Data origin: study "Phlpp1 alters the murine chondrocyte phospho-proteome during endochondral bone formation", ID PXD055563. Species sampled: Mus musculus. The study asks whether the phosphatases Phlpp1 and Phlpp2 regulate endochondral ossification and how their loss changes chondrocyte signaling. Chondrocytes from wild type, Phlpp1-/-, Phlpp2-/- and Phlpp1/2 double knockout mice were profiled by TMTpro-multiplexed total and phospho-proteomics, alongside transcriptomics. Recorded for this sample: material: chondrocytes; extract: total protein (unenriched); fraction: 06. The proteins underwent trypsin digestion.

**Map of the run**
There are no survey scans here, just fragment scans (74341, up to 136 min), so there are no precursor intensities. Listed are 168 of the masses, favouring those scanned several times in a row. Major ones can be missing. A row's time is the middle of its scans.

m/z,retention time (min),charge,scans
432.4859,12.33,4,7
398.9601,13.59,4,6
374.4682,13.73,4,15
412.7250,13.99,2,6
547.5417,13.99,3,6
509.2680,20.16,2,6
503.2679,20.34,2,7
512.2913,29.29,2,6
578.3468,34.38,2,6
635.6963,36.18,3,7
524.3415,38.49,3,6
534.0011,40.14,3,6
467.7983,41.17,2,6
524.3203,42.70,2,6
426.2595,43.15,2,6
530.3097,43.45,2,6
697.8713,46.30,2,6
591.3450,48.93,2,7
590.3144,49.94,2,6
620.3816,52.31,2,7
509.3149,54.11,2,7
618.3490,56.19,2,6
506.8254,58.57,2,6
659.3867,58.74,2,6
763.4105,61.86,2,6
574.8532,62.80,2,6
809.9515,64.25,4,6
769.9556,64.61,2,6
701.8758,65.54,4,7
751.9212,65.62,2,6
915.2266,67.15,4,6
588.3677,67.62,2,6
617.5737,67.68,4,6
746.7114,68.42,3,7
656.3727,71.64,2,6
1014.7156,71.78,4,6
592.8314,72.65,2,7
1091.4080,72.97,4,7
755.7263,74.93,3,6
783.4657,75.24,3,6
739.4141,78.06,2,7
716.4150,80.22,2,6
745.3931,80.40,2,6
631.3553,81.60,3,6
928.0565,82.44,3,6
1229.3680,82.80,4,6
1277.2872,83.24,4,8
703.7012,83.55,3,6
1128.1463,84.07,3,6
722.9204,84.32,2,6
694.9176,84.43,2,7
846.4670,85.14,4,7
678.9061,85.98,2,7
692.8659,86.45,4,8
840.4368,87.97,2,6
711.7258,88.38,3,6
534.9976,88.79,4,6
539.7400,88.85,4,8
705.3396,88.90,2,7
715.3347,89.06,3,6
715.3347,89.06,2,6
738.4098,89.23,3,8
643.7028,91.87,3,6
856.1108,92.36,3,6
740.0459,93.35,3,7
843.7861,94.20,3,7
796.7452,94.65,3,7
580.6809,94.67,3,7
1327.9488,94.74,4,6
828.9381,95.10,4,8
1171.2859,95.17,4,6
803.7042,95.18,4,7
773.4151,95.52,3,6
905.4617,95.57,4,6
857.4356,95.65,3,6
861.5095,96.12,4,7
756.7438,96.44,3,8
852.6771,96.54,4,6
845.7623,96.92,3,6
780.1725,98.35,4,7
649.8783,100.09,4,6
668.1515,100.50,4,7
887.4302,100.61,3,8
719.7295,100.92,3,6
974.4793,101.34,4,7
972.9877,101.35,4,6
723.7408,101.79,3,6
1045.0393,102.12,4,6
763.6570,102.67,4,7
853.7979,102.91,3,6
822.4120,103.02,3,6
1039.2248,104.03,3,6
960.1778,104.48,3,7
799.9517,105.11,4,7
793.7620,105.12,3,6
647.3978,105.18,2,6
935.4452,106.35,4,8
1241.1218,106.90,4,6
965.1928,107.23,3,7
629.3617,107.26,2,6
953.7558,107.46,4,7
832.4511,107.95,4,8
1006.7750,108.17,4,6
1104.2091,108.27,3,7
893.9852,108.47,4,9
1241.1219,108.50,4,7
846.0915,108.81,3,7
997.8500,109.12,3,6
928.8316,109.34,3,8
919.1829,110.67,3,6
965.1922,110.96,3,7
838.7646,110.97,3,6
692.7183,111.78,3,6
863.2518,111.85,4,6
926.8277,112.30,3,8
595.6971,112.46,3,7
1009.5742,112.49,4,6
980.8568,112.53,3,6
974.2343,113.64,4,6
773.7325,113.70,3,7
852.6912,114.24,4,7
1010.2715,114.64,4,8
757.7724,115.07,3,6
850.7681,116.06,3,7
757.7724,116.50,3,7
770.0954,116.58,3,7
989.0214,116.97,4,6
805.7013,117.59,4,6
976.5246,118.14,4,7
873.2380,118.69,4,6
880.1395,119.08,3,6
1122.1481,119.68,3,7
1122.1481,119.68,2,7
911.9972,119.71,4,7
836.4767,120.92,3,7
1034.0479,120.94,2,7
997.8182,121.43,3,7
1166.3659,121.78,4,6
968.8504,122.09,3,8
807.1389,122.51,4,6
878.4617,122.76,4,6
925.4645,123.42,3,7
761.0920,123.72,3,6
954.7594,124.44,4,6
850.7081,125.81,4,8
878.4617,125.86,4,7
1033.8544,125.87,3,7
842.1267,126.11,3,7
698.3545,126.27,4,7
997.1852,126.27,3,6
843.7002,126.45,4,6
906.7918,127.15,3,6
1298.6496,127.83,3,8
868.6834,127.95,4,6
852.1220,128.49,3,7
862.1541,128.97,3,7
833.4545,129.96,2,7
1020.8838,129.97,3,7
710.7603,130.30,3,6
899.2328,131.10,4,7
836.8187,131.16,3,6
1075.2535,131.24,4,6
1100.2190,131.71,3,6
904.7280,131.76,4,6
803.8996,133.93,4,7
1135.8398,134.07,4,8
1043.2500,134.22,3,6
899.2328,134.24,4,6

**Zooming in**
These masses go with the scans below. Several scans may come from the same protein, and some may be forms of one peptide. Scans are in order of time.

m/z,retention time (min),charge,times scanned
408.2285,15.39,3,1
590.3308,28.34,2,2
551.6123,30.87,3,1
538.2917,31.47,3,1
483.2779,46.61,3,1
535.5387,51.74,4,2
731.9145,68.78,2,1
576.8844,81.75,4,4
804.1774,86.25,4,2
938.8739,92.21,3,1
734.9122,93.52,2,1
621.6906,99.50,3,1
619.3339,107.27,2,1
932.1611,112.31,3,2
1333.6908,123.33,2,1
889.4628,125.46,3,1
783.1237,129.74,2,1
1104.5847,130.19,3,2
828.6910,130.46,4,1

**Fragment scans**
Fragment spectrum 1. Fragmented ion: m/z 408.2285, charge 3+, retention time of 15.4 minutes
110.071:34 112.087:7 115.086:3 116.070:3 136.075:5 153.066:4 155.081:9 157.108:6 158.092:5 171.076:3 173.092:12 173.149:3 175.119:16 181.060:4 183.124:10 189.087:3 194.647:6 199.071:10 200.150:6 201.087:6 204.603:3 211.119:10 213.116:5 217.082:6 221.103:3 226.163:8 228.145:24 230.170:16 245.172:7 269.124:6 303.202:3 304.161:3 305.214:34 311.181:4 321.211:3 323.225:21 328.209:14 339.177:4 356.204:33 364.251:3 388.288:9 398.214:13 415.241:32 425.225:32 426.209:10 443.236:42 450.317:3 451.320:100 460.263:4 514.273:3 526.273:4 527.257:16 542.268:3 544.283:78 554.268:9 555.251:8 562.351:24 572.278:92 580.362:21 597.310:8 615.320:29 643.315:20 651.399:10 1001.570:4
Fragment ions: y1 at 451.32, y1^2+ at 226.16, y2 at 580.36, y3 at 651.40, b2 at 228.15, b3 at 356.20, b4 at 443.24, b5 at 572.28, b6 at 643.32, y2-H2O at 562.35, b2-NH3 at 211.12, b3-NH3 at 339.18, b4-H2O at 425.23, b4-NH3 at 426.21, b4-H2O^2+ at 213.12, b5-H2O at 554.27, b5-NH3 at 555.25, a2 at 200.15, a3 at 328.21, a4 at 415.24, a5 at 544.28, a6 at 615.32, int EA-CO at 173.09, int SE-CO at 189.09, int SE-H2O at 199.07, int EA at 201.09, int SE at 217.08, Imm-R-NH3 at 112.09, intact tag at 305.21
Sequence: RAQSEAEK[+304.2071]
Estimated confidence: 99%

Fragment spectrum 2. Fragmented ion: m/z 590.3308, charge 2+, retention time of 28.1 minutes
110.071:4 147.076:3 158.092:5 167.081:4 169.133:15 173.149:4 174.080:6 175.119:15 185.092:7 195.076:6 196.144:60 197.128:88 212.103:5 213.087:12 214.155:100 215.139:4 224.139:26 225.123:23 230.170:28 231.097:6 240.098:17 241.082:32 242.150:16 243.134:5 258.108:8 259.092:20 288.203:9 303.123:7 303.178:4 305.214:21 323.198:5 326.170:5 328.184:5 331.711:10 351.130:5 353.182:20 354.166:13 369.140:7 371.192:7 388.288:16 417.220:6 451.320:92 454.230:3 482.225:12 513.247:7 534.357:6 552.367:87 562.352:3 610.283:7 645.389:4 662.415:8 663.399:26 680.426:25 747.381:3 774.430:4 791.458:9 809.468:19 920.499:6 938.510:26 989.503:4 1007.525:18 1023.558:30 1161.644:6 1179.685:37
Fragment ions: y1 at 451.32, y2 at 552.37, y3 at 680.43, y4 at 809.47, y5 at 938.51, b2 at 242.15, b3 at 371.19, y2-H2O at 534.36, y3-H2O at 662.42, y3-NH3 at 663.40, y4-H2O at 791.46, y5-H2O at 920.50, b2-H2O at 224.14, b2-NH3 at 225.12, b3-H2O at 353.18, b3-NH3 at 354.17, b4-H2O at 482.23, b5-H2O at 610.28, a2 at 214.16, int IE-CO at 215.14, int EE-CO at 231.10, int EQ-H2O at 240.10, int EE-H2O at 241.08, int IE at 243.13, int EQ at 258.11, int EE at 259.09, intact tag at 305.21
Sequence: QIEEQTK[+304.2071]
Estimated confidence: 98%

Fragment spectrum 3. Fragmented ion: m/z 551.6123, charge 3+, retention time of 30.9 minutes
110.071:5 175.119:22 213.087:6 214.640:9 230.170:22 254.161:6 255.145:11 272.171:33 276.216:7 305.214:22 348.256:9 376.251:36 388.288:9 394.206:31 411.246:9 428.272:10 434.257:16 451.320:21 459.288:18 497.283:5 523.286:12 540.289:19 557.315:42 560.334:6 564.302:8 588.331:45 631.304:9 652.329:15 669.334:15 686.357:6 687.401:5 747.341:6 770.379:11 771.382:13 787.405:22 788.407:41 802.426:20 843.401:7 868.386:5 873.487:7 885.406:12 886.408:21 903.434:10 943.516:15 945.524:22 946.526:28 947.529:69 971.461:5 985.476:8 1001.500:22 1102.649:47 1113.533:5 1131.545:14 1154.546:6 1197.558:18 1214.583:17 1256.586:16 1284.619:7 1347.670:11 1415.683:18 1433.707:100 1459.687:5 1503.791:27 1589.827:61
Fragment ions: y1 at 175.12, y2 at 272.17, y3 at 428.27, y3^2+ at 214.64, y4 at 557.32, y5 at 686.36, y6 at 787.41, y6^2+ at 394.21, y8 at 1001.50, b1 at 376.25, b2 at 523.29, b3 at 652.33, y2-H2O at 254.16, y2-NH3 at 255.15, y3-NH3 at 411.25, y4-NH3 at 540.29, y5-NH3 at 669.33, y6-NH3 at 770.38, y7-NH3 at 885.41, b2-CH4SO at 459.29, b3-CH4SO at 588.33, b4-CH4SO at 687.40, b5-CH4SO at 802.43, a1 at 348.26, intact tag at 305.21
Sequence: [+304.2071]-AM[+15.9949]EVDTEERPR
Estimated confidence: 99%

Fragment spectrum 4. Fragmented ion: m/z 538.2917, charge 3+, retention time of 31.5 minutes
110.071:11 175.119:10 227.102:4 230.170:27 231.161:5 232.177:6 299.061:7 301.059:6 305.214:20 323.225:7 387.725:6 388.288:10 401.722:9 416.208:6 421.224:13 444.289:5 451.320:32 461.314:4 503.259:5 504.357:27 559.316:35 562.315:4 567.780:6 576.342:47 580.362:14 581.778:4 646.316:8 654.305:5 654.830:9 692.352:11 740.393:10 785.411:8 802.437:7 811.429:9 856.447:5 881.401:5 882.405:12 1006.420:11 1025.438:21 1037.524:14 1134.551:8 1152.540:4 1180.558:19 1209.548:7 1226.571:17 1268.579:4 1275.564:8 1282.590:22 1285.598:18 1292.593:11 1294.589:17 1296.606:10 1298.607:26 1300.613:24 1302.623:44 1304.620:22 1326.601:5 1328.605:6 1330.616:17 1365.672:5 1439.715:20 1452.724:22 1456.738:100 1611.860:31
Fragment ions: y1 at 451.32, y2 at 580.36, y3 at 740.39, y4 at 811.43, y6 at 1037.52, b1 at 461.31, b1^2+ at 231.16, b2 at 576.34, b4 at 802.44, b4^2+ at 401.72, b7^2+ at 581.78, y7-H2O at 1134.55, y7-H2O^2+ at 567.78, b2-NH3 at 559.32, b4-NH3 at 785.41, b5-NH3 at 856.45, intact tag at 305.21
Sequence: [+304.2071]-RDPEAC[+57.0215]EK[+304.2071]
Estimated confidence: 99%

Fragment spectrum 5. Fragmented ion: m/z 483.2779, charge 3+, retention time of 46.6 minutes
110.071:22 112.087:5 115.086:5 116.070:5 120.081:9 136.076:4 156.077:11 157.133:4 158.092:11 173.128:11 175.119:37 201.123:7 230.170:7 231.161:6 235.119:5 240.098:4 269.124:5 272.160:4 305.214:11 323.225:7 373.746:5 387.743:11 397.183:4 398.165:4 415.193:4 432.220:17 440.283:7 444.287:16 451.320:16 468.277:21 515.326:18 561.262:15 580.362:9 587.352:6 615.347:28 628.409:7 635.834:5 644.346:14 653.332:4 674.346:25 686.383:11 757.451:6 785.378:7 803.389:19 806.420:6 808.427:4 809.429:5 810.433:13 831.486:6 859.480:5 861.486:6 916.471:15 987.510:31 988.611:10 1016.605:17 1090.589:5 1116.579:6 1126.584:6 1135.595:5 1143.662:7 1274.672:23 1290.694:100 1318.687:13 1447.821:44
Fragment ions: y1 at 175.12, y3 at 432.22, y4 at 561.26, y5 at 674.35, y6 at 803.39, y7 at 916.47, y8 at 987.51, b1^2+ at 231.16, b3^2+ at 323.23, b4^2+ at 387.74, b5^2+ at 444.29, b6 at 1016.61, y1-NH3 at 158.09, y3-NH3 at 415.19, y6-H2O at 785.38, b2-NH3 at 515.33, b3-NH3 at 628.41, b4-NH3 at 757.45, a6 at 988.61, p at 1447.82, Imm-R-NH3 at 112.09, intact tag at 305.21
Sequence: [+304.2071]-RALELEQER
Estimated confidence: 99%

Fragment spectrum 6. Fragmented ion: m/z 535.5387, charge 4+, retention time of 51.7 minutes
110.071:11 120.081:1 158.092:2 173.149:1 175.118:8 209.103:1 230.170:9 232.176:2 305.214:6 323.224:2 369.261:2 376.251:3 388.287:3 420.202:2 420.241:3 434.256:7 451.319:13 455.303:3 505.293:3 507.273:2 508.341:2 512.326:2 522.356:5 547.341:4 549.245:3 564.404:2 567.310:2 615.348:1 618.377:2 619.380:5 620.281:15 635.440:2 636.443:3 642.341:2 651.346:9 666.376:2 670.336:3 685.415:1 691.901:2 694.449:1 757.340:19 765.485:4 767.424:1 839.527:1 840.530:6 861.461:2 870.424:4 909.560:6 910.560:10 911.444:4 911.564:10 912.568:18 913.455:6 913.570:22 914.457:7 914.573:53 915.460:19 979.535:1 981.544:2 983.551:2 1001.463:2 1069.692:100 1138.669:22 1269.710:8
Fragment ions: y1 at 175.12, y3 at 420.20, y4 at 549.25, y5 at 620.28, y6 at 757.34, y7 at 870.42, y8 at 1001.46, b1^2+ at 369.26, b3^2+ at 455.30, b4^2+ at 512.33, b5 at 1138.67, b6 at 1269.71, b7^2+ at 691.90, y1-NH3 at 158.09, Imm-H at 110.07, intact tag at 305.21
Sequence: [+304.2071]-K[+304.2071]TANDMIHAENMR
Estimated confidence: 99%

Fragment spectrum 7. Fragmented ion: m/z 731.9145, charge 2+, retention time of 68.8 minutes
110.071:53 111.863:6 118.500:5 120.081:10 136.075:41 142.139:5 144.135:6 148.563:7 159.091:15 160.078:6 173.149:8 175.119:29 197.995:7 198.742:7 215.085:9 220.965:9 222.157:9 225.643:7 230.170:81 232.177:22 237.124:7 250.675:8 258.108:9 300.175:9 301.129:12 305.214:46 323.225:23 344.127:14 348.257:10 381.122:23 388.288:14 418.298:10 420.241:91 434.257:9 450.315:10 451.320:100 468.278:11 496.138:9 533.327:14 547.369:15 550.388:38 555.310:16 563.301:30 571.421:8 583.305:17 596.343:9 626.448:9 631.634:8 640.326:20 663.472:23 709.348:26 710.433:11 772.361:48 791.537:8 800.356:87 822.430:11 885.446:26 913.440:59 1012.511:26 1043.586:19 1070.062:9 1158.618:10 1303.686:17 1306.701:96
Fragment ions: y1 at 451.32, y2 at 550.39, y3 at 663.47, y6 at 1043.59, b1 at 420.24, b2 at 583.31, b3 at 640.33, b4 at 800.36, b5 at 913.44, b6 at 1012.51, a2 at 555.31, a4 at 772.36, a5 at 885.45, int YGC[+57.0215] at 381.12, Imm-Y at 136.08, intact tag at 305.21
Sequence: [+304.2071]-DYGC[+57.0215]IVK[+304.2071]
Estimated confidence: 99%

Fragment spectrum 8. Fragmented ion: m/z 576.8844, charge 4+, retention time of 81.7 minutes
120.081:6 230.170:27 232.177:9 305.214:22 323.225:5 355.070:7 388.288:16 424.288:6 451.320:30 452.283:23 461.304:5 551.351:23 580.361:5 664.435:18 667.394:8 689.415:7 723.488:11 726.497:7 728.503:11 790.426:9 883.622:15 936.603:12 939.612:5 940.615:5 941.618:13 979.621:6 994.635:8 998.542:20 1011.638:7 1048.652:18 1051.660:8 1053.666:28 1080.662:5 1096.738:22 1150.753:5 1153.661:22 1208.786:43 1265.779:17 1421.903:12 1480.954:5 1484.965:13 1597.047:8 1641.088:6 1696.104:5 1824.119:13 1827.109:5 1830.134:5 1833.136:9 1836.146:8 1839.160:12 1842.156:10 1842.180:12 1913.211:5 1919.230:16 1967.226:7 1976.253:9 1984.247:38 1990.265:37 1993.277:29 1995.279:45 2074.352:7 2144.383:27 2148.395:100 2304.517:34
Fragment ions: y1 at 451.32, y2 at 883.62, y5 at 1208.79, y6 at 1641.09, b1 at 452.28, b2 at 551.35, b3 at 664.44, b4 at 1096.74, b7 at 1421.90, a1 at 424.29, p at 2304.52, Imm-F at 120.08, intact tag at 305.21
Sequence: [+304.2071]-FVIK[+304.2071]PIDK[+304.2071]K[+304.2071]
Estimated confidence: 99%

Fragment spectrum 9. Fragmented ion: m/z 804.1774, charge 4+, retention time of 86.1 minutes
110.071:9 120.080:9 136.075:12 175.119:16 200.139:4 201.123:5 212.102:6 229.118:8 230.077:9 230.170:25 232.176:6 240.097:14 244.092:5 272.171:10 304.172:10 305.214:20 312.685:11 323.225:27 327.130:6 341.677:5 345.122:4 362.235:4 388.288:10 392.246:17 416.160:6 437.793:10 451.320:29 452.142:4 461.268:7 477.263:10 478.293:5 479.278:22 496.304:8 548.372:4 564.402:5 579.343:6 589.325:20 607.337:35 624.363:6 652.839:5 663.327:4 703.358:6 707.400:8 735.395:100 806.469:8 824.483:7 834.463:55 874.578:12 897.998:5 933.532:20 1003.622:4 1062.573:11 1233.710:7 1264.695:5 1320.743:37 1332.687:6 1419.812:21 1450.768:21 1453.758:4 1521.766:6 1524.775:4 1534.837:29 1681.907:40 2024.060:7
Fragment ions: y1 at 175.12, y5 at 874.58, y5^2+ at 437.79, y6 at 1003.62, y8 at 1233.71, y9 at 1320.74, y10 at 1419.81, y11 at 1534.84, y12 at 1681.91, y13^2+ at 898.00, y15 at 2024.06, b1 at 392.25, b2 at 479.28, b3 at 607.34, b4 at 735.40, b5 at 834.46, b6 at 933.53, b7 at 1062.57, b2-H2O at 461.27, b3-H2O at 589.33, a3 at 579.34, a4 at 707.40, a5 at 806.47, int VE-CO at 201.12, int VE at 229.12, int DN at 230.08, int QD at 244.09, Imm-F at 120.08, intact tag at 305.21
Sequence: [+304.2071]-SSQQVVEQDNLFDVSTEEGPIK[+304.2071]R
Estimated confidence: 99%

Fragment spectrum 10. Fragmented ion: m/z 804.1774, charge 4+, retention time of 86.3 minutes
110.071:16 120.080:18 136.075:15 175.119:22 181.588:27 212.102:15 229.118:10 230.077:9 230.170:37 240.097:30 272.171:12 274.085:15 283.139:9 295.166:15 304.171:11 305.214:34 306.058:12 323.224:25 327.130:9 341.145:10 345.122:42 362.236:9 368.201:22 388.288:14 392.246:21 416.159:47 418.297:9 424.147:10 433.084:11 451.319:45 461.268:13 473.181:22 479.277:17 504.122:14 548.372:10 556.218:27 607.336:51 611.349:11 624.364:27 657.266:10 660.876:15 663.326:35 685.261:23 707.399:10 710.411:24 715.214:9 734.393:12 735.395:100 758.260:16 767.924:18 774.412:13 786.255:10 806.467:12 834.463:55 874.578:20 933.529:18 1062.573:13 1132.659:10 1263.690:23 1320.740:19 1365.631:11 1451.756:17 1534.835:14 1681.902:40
Same precursor as scan 9 and at about the same time. Recurring here: scan 9's b5, b6, b7, y1, y5, y9, y11 and y12.
Fragment ions: y1 at 175.12, y5 at 874.58, y7 at 1132.66, y9 at 1320.74, y9^2+ at 660.88, y10^2+ at 710.41, y11 at 1534.84, y11^2+ at 767.92, y12 at 1681.90, b1 at 392.25, b2 at 479.28, b3 at 607.34, b4 at 735.40, b5 at 834.46, b6 at 933.53, b7 at 1062.57, b2-H2O at 461.27, a4 at 707.40, a5 at 806.47, Imm-F at 120.08, intact tag at 305.21
Sequence: [+304.2071]-SSQQVVEQDNLFDVSTEEGPIK[+304.2071]R
Estimated confidence: 99%

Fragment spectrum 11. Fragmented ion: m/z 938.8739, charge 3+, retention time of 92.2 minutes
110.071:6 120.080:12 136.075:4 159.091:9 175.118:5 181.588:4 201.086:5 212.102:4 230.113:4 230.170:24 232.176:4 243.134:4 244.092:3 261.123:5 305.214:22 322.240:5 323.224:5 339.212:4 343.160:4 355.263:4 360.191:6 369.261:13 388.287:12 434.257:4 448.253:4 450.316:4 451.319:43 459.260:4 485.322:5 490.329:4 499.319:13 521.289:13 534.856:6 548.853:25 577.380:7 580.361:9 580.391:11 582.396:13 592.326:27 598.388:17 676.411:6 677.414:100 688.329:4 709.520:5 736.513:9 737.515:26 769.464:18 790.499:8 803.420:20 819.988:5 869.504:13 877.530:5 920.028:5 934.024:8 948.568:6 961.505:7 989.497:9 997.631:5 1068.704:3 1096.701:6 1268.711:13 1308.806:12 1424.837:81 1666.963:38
Fragment ions: y1 at 451.32, y2 at 580.36, y3 at 677.41, y3^2+ at 339.21, y4 at 790.50, y5 at 877.53, y6 at 948.57, b1 at 737.52, b1^2+ at 369.26, b3 at 997.63, b3^2+ at 499.32, b4 at 1096.70, b4^2+ at 548.85, b5^2+ at 598.39, b7 at 1424.84, b8^2+ at 769.46, b9 at 1666.96, b10^2+ at 869.50, b11^2+ at 934.02, a1 at 709.52, a4 at 1068.70, int EA at 201.09, int LE at 243.13, int PY at 261.12, int NDL at 343.16, int PYV at 360.19, int PYVV at 459.26, int PYVVND at 688.33, Imm-Y at 136.08, intact tag at 305.21
Sequence: [+304.2071]-K[+304.2071]PYVVNDLEAEASLPEK[+304.2071]
Estimated confidence: 99%

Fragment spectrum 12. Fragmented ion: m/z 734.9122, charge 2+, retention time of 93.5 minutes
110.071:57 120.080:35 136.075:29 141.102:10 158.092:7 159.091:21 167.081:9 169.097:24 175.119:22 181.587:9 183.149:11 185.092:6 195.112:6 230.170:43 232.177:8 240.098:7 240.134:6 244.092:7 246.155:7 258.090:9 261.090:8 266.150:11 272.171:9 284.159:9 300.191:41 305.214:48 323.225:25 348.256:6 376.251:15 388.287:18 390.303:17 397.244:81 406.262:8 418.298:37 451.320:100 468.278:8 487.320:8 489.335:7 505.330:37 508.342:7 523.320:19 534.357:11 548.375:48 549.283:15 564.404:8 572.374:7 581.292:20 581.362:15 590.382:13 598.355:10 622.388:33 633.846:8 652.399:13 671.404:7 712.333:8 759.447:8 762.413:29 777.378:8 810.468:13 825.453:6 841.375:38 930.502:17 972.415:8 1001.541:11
Fragment ions: y3 at 300.19, y4 at 397.24, y5 at 468.28, b1 at 418.30, b2 at 505.33, b4 at 762.41, b6 at 930.50, b7 at 1001.54, b2-H2O at 487.32, a1 at 390.30, int PAA at 240.13, int APP at 266.15, intact tag at 305.21
Sequence: [+304.2071]-LSPC[+57.0215]PAAAPPAL
Estimated confidence: 99%

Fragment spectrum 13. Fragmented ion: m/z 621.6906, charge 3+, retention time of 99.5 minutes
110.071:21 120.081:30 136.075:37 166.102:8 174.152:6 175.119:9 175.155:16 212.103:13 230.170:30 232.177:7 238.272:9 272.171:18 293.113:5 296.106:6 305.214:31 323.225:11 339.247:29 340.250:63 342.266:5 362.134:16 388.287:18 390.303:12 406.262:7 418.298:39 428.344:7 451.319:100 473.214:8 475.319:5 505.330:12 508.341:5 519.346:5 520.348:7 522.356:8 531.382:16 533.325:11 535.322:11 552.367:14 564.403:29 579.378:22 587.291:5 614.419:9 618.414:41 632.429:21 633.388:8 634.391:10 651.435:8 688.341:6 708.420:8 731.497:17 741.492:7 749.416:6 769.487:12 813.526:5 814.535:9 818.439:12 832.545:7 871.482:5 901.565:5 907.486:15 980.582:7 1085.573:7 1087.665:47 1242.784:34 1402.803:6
Fragment ions: y1 at 451.32, y2 at 522.36, y3 at 579.38, y4 at 708.42, y5 at 871.48, b1 at 418.30, b2 at 505.33, b3 at 618.41, b4 at 731.50, b5 at 832.55, b5-H2O at 814.54, a1 at 390.30, Imm-Y at 136.08, intact tag at 305.21
Sequence: [+304.2071]-LSLITC[+57.0215]YEGAK[+304.2071]
Estimated confidence: 99%

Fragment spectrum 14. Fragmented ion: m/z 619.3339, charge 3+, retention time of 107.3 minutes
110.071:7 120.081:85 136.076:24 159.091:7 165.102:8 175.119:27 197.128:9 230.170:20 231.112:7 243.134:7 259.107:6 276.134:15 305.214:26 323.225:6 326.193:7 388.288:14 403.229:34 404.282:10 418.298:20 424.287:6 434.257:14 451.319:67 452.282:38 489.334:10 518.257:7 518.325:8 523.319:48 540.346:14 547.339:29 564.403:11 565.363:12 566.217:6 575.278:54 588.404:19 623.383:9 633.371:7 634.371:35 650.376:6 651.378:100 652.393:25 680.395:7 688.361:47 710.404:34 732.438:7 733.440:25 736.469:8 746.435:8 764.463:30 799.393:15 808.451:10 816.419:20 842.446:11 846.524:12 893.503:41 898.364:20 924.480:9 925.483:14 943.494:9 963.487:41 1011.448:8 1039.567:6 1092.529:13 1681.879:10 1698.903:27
Fragment ions: y1 at 175.12, y3 at 403.23, y4 at 518.26, y5 at 575.28, y6 at 688.36, y7 at 816.42, y8 at 963.49, y9 at 1092.53, b1 at 452.28, b2 at 523.32, b3 at 651.38, b4 at 764.46, b5 at 893.50, b12 at 1681.88, y7-NH3 at 799.39, b3-H2O at 633.37, a1 at 424.29, a3 at 623.38, a4 at 736.47, int LE at 243.13, int FQ at 276.13, Imm-F at 120.08, intact tag at 305.21
Sequence: [+304.2071]-FAQLEFQLGDVER
Estimated confidence: 99%
Probably mixed in: [+304.2071]-ITDVIIGFQAC[+57.0215]C[+57.0215]R (3+), giving y4 at 566.22, b3 at 634.37, b4 at 733.44, b5 at 846.52, y7 at 898.36, y8 at 1011.45

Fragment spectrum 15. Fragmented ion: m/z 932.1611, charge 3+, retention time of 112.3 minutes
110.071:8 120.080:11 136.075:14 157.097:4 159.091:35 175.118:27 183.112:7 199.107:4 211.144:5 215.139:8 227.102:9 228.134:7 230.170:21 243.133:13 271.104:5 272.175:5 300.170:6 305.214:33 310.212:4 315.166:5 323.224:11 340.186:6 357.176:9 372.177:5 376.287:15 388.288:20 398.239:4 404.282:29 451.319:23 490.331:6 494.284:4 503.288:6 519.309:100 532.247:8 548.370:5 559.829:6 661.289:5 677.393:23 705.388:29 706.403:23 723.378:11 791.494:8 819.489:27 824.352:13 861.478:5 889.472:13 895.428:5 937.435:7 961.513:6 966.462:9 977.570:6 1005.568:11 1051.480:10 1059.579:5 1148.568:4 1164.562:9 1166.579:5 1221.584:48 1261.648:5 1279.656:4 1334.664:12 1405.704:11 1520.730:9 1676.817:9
Fragment ions: y1 at 175.12, y4 at 532.25, y5 at 661.29, y6 at 824.35, y7 at 937.44, y8 at 1051.48, y9 at 1164.56, y10 at 1221.58, y11 at 1334.66, y12 at 1405.70, y13 at 1520.73, y15 at 1676.82, b2 at 490.33, b4 at 706.40, b5 at 819.49, b6 at 1005.57, b6^2+ at 503.29, b7^2+ at 559.83, b6-H2O^2+ at 494.28, a5 at 791.49, a6 at 977.57, int DALG at 357.18, int LGLN at 398.24, Imm-Y at 136.08, Imm-W at 159.09, intact tag at 305.21
Sequence: K[+304.2071]GSELWLGVDALGLNIYEQNDR
Estimated confidence: 95%

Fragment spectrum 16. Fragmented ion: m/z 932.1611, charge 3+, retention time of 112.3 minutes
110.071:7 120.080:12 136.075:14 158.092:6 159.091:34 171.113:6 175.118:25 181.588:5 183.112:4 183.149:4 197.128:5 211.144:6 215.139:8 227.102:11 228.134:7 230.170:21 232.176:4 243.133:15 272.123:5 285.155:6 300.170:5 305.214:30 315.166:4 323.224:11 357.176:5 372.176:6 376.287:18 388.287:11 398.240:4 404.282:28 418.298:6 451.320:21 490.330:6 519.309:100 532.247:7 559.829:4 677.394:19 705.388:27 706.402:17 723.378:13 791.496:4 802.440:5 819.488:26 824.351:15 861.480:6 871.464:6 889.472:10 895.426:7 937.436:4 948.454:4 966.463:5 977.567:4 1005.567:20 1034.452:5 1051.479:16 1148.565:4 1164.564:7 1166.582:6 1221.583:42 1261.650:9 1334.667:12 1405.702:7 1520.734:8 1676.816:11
Same precursor as scan 15 and at about the same time. Shared peaks include scan 15's y7, y8, y9, y10, y11, y12, y13 and y15.
Fragment ions: y1 at 175.12, y4 at 532.25, y6 at 824.35, y7 at 937.44, y8 at 1051.48, y9 at 1164.56, y10 at 1221.58, y11 at 1334.67, y12 at 1405.70, y13 at 1520.73, y15 at 1676.82, b2 at 490.33, b4 at 706.40, b5 at 819.49, b6 at 1005.57, b7^2+ at 559.83, y1-NH3 at 158.09, y8-NH3 at 1034.45, a5 at 791.50, a6 at 977.57, int GVD at 272.12, int GLN at 285.16, int DALG at 357.18, int LGLN at 398.24, Imm-Y at 136.08, Imm-W at 159.09, intact tag at 305.21
Sequence: K[+304.2071]GSELWLGVDALGLNIYEQNDR
Estimated confidence: 90%
Other candidates: [+304.2071]-KGSELWLGVDALGLNIYEQNDR (confidence 10%)

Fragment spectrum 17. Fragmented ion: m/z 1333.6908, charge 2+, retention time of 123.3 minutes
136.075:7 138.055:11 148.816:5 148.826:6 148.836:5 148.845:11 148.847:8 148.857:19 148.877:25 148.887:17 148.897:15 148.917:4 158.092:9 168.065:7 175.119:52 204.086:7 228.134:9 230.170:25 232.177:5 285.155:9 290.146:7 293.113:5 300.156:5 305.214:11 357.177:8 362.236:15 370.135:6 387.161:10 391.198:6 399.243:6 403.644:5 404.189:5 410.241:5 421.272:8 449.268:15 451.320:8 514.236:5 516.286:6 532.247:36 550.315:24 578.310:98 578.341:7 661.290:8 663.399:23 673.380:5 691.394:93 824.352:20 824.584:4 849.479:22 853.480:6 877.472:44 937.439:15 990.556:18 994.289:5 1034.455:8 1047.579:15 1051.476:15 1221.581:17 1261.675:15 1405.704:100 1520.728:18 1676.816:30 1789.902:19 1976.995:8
Against scan 15, this peptide measures about 128.09 Da lighter. Recurring here: scan 15's y5, y6, y7, y8, y10, y12, y13 and y15. Shifted by that mass: scan 15's b2 to 362.24 (b1 here), b4 to 578.31 (b3 here), b5 to 691.39 (b4 here), b6 to 877.47 (b5 here).
Fragment ions: y1 at 175.12, y2 at 290.15, y3 at 404.19, y4 at 532.25, y5 at 661.29, y6 at 824.35, y7 at 937.44, y8 at 1051.48, y10 at 1221.58, y12 at 1405.70, y13 at 1520.73, y15 at 1676.82, y16 at 1789.90, b1 at 362.24, b2 at 449.27, b3 at 578.31, b4 at 691.39, b5 at 877.47, b6 at 990.56, b7 at 1047.58, b9 at 1261.68, y1-NH3 at 158.09, y3-NH3 at 387.16, y4-H2O at 514.24, y8-NH3 at 1034.46, b4-H2O at 673.38, a2 at 421.27, a3 at 550.32, a4 at 663.40, a5 at 849.48, int LN at 228.13, int GLN at 285.16, int YE at 293.11, int DAL at 300.16, int DALG at 357.18, int NIY at 391.20, Imm-Y at 136.08, intact tag at 305.21
Sequence: [+304.2071]-GSELWLGVDALGLNIYEQNDR
Estimated confidence: 99%

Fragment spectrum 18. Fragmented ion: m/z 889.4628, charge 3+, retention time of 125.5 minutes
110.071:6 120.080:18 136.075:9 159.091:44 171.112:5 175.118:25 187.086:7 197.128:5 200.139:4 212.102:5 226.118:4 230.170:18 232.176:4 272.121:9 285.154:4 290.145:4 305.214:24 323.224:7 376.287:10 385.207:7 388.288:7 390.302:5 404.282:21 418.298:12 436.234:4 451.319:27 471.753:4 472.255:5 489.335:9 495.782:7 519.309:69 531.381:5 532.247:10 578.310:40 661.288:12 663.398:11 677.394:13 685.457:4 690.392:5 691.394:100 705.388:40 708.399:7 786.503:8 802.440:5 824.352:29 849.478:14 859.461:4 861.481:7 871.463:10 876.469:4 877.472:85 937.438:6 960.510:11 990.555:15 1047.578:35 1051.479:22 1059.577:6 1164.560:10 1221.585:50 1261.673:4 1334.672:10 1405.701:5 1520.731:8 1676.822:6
Same neutral mass as scan 17, in a different charge state, but 2 min later. Shared peaks include that scan's y5, y6, y7, y8, y10, y12, y13 and y15.
Fragment ions: y1 at 175.12, y2 at 290.15, y4 at 532.25, y5 at 661.29, y6 at 824.35, y7 at 937.44, y8 at 1051.48, y9 at 1164.56, y10 at 1221.59, y11 at 1334.67, y12 at 1405.70, y13 at 1520.73, y15 at 1676.82, b3 at 578.31, b4 at 691.39, b5 at 877.47, b6 at 990.56, b7 at 1047.58, b9 at 1261.67, b5-H2O at 859.46, a4 at 663.40, a5 at 849.48, int LG at 171.11, int GVD at 272.12, int GLN at 285.15, int LGVD at 385.21, Imm-Y at 136.08, Imm-W at 159.09, intact tag at 305.21
Sequence: [+304.2071]-GSELWLGVDALGLNIYEQNDR
Estimated confidence: 99%

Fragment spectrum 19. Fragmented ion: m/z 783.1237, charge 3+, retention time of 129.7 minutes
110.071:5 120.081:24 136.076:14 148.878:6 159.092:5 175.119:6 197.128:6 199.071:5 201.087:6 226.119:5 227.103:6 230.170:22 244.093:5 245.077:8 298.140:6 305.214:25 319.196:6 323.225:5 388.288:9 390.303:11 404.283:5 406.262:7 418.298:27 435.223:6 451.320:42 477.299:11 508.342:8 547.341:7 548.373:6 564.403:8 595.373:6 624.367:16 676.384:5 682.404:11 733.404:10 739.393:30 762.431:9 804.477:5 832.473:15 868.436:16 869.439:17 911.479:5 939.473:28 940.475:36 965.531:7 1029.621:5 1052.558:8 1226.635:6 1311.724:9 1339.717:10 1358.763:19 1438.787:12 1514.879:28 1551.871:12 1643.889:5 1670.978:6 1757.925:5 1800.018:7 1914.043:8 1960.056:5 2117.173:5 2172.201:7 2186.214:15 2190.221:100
Fragment ions: y1 at 451.32, y7 at 1514.88, y9 at 1800.02, b1 at 418.30, b2 at 547.34, a1 at 390.30, intact tag at 305.21
Sequence: [+304.2071]-IEREK[+304.2071]EELMEK[+304.2071] picked at isotope +1
Estimated confidence: 98%

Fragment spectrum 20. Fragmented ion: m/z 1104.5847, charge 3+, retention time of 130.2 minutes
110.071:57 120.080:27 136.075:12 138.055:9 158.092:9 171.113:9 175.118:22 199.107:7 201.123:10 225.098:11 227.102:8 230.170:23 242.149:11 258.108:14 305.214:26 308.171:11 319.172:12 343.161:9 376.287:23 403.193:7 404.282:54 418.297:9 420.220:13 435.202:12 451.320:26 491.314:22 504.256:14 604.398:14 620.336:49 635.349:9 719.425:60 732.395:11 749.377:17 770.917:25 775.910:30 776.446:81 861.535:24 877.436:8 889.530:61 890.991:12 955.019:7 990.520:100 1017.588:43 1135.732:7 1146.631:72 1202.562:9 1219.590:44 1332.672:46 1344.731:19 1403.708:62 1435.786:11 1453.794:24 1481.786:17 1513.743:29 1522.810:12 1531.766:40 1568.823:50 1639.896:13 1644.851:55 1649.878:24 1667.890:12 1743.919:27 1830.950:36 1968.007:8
Fragment ions: y1 at 175.12, y3 at 319.17, y4 at 420.22, y6 at 620.34, y7 at 749.38, y8 at 877.44, y9 at 990.52, y11 at 1219.59, y12 at 1332.67, y13 at 1403.71, y14 at 1531.77, y15 at 1644.85, y16 at 1743.92, y17 at 1830.95, y18 at 1968.01, b1 at 404.28, b2 at 491.31, b3 at 604.40, b4 at 719.43, b5 at 776.45, b6 at 889.53, b7 at 1017.59, b8 at 1146.63, b10 at 1344.73, b11 at 1481.79, b12 at 1568.82, b13 at 1667.89, b14^2+ at 890.99, b15^2+ at 955.02, y1-NH3 at 158.09, y4-NH3 at 403.19, y11-NH3 at 1202.56, b11-H2O^2+ at 732.40, b12-H2O^2+ at 775.91, b13-H2O at 1649.88, a1 at 376.29, a6 at 861.54, a11 at 1453.79, a13 at 1639.90, int GL at 171.11, int PT at 199.11, int SL at 201.12, int HS at 225.10, int EP at 227.10, int LQ at 242.15, int QE at 258.11, int LND at 343.16, int PTHSVL at 635.35, Imm-H at 110.07, intact tag at 305.21
Sequence: [+304.2071]-VSLDGLQEPTHSVLQALNDLQESLTGSR
Estimated confidence: 99%

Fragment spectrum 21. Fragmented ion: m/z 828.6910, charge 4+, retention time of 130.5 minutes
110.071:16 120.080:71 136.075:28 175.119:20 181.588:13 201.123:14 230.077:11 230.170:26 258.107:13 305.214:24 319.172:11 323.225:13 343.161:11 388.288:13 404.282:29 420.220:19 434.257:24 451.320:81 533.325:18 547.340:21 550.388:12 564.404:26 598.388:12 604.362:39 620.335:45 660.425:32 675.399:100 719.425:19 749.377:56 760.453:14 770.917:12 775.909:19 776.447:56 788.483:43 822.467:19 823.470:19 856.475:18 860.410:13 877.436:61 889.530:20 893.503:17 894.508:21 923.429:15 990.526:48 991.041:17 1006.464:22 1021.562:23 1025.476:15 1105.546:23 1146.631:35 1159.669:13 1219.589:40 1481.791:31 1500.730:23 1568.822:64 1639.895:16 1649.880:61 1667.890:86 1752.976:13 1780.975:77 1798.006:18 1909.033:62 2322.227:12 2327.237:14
The same neutral mass as scan 20, at another charge and at about the same time. Recurring here: that scan's y1, y3, y4, y6, y7, y8, y9 and y11.
Fragment ions: y1 at 175.12, y3 at 319.17, y4 at 420.22, y6 at 620.34, y7 at 749.38, y8 at 877.44, y9 at 990.53, y10 at 1105.55, y11 at 1219.59, b1 at 404.28, b4 at 719.43, b5 at 776.45, b6 at 889.53, b8 at 1146.63, b11 at 1481.79, b12 at 1568.82, b13 at 1667.89, b14 at 1780.98, b15 at 1909.03, b19 at 2322.23, y8-NH3 at 860.41, b12-H2O^2+ at 775.91, b13-H2O at 1649.88, a13 at 1639.90, a14 at 1752.98, int SL at 201.12, int ND at 230.08, int QE at 258.11, int LND at 343.16, Imm-H at 110.07, intact tag at 305.21
Sequence: [+304.2071]-VSLDGLQEPTHSVLQALNDLQESLTGSR
Estimated confidence: 99%

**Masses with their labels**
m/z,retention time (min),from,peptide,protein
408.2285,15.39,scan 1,RAQSEAEK[+304.2071],Msn
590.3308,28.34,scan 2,QIEEQTK[+304.2071],Msn (or a close relative)
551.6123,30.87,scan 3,[+304.2071]-AM[+15.9949]EVDTEERPR,Nop16
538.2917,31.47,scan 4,[+304.2071]-RDPEAC[+57.0215]EK[+304.2071],Tbl3
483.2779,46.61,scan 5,[+304.2071]-RALELEQER,Msn
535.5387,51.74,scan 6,[+304.2071]-K[+304.2071]TANDMIHAENMR,Msn
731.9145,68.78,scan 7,[+304.2071]-DYGC[+57.0215]IVK[+304.2071],Pdcd11
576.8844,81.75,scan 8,[+304.2071]-FVIK[+304.2071]PIDK[+304.2071]K[+304.2071],Msn (or a close relative)
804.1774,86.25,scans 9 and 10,[+304.2071]-SSQQVVEQDNLFDVSTEEGPIK[+304.2071]R,Pdcd11
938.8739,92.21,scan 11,[+304.2071]-K[+304.2071]PYVVNDLEAEASLPEK[+304.2071],Nop16
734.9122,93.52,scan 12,[+304.2071]-LSPC[+57.0215]PAAAPPAL,Tbl3
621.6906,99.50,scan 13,[+304.2071]-LSLITC[+57.0215]YEGAK[+304.2071],Pdcd11
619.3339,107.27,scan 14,[+304.2071]-FAQLEFQLGDVER,Pdcd11
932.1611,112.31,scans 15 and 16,K[+304.2071]GSELWLGVDALGLNIYEQNDR,Msn
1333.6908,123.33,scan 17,[+304.2071]-GSELWLGVDALGLNIYEQNDR,Msn
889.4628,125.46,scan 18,[+304.2071]-GSELWLGVDALGLNIYEQNDR,Msn
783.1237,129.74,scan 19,[+304.2071]-IEREK[+304.2071]EELMEK[+304.2071] picked at isotope +1,Msn
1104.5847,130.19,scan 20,[+304.2071]-VSLDGLQEPTHSVLQALNDLQESLTGSR,Armc6
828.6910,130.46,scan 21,[+304.2071]-VSLDGLQEPTHSVLQALNDLQESLTGSR,Armc6

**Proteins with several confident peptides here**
- Scans 1, 2, 5, 6, 8, 15, 16, 17, 18 and 19: 8 peptides of Moesin (Msn, P26041). These scans cover residues 212-233, 255-263, 340-350, 353-359, 371-379, 381-388 and 538-550 of its 577 residues. 2 of the peptides could also come from a close relative.
- Scans 3 and 11: 2 peptides of Nucleolar protein 16 (Nop16, Q9CPT5). These scans cover residues 75-85 and 90-106 of its 178 residues.
- Scans 4 and 12: 2 peptides of Transducin beta-like protein 3 (Tbl3, Q8C4J7). These scans cover residues 691-698 and 790-801 of its 801 residues.
- Scans 7, 9, 10, 13 and 14: 4 peptides of Protein RRP5 homolog (Pdcd11, Q6NS46). These scans cover residues 22-44, 530-540, 554-560 and 1758-1770 of its 1862 residues.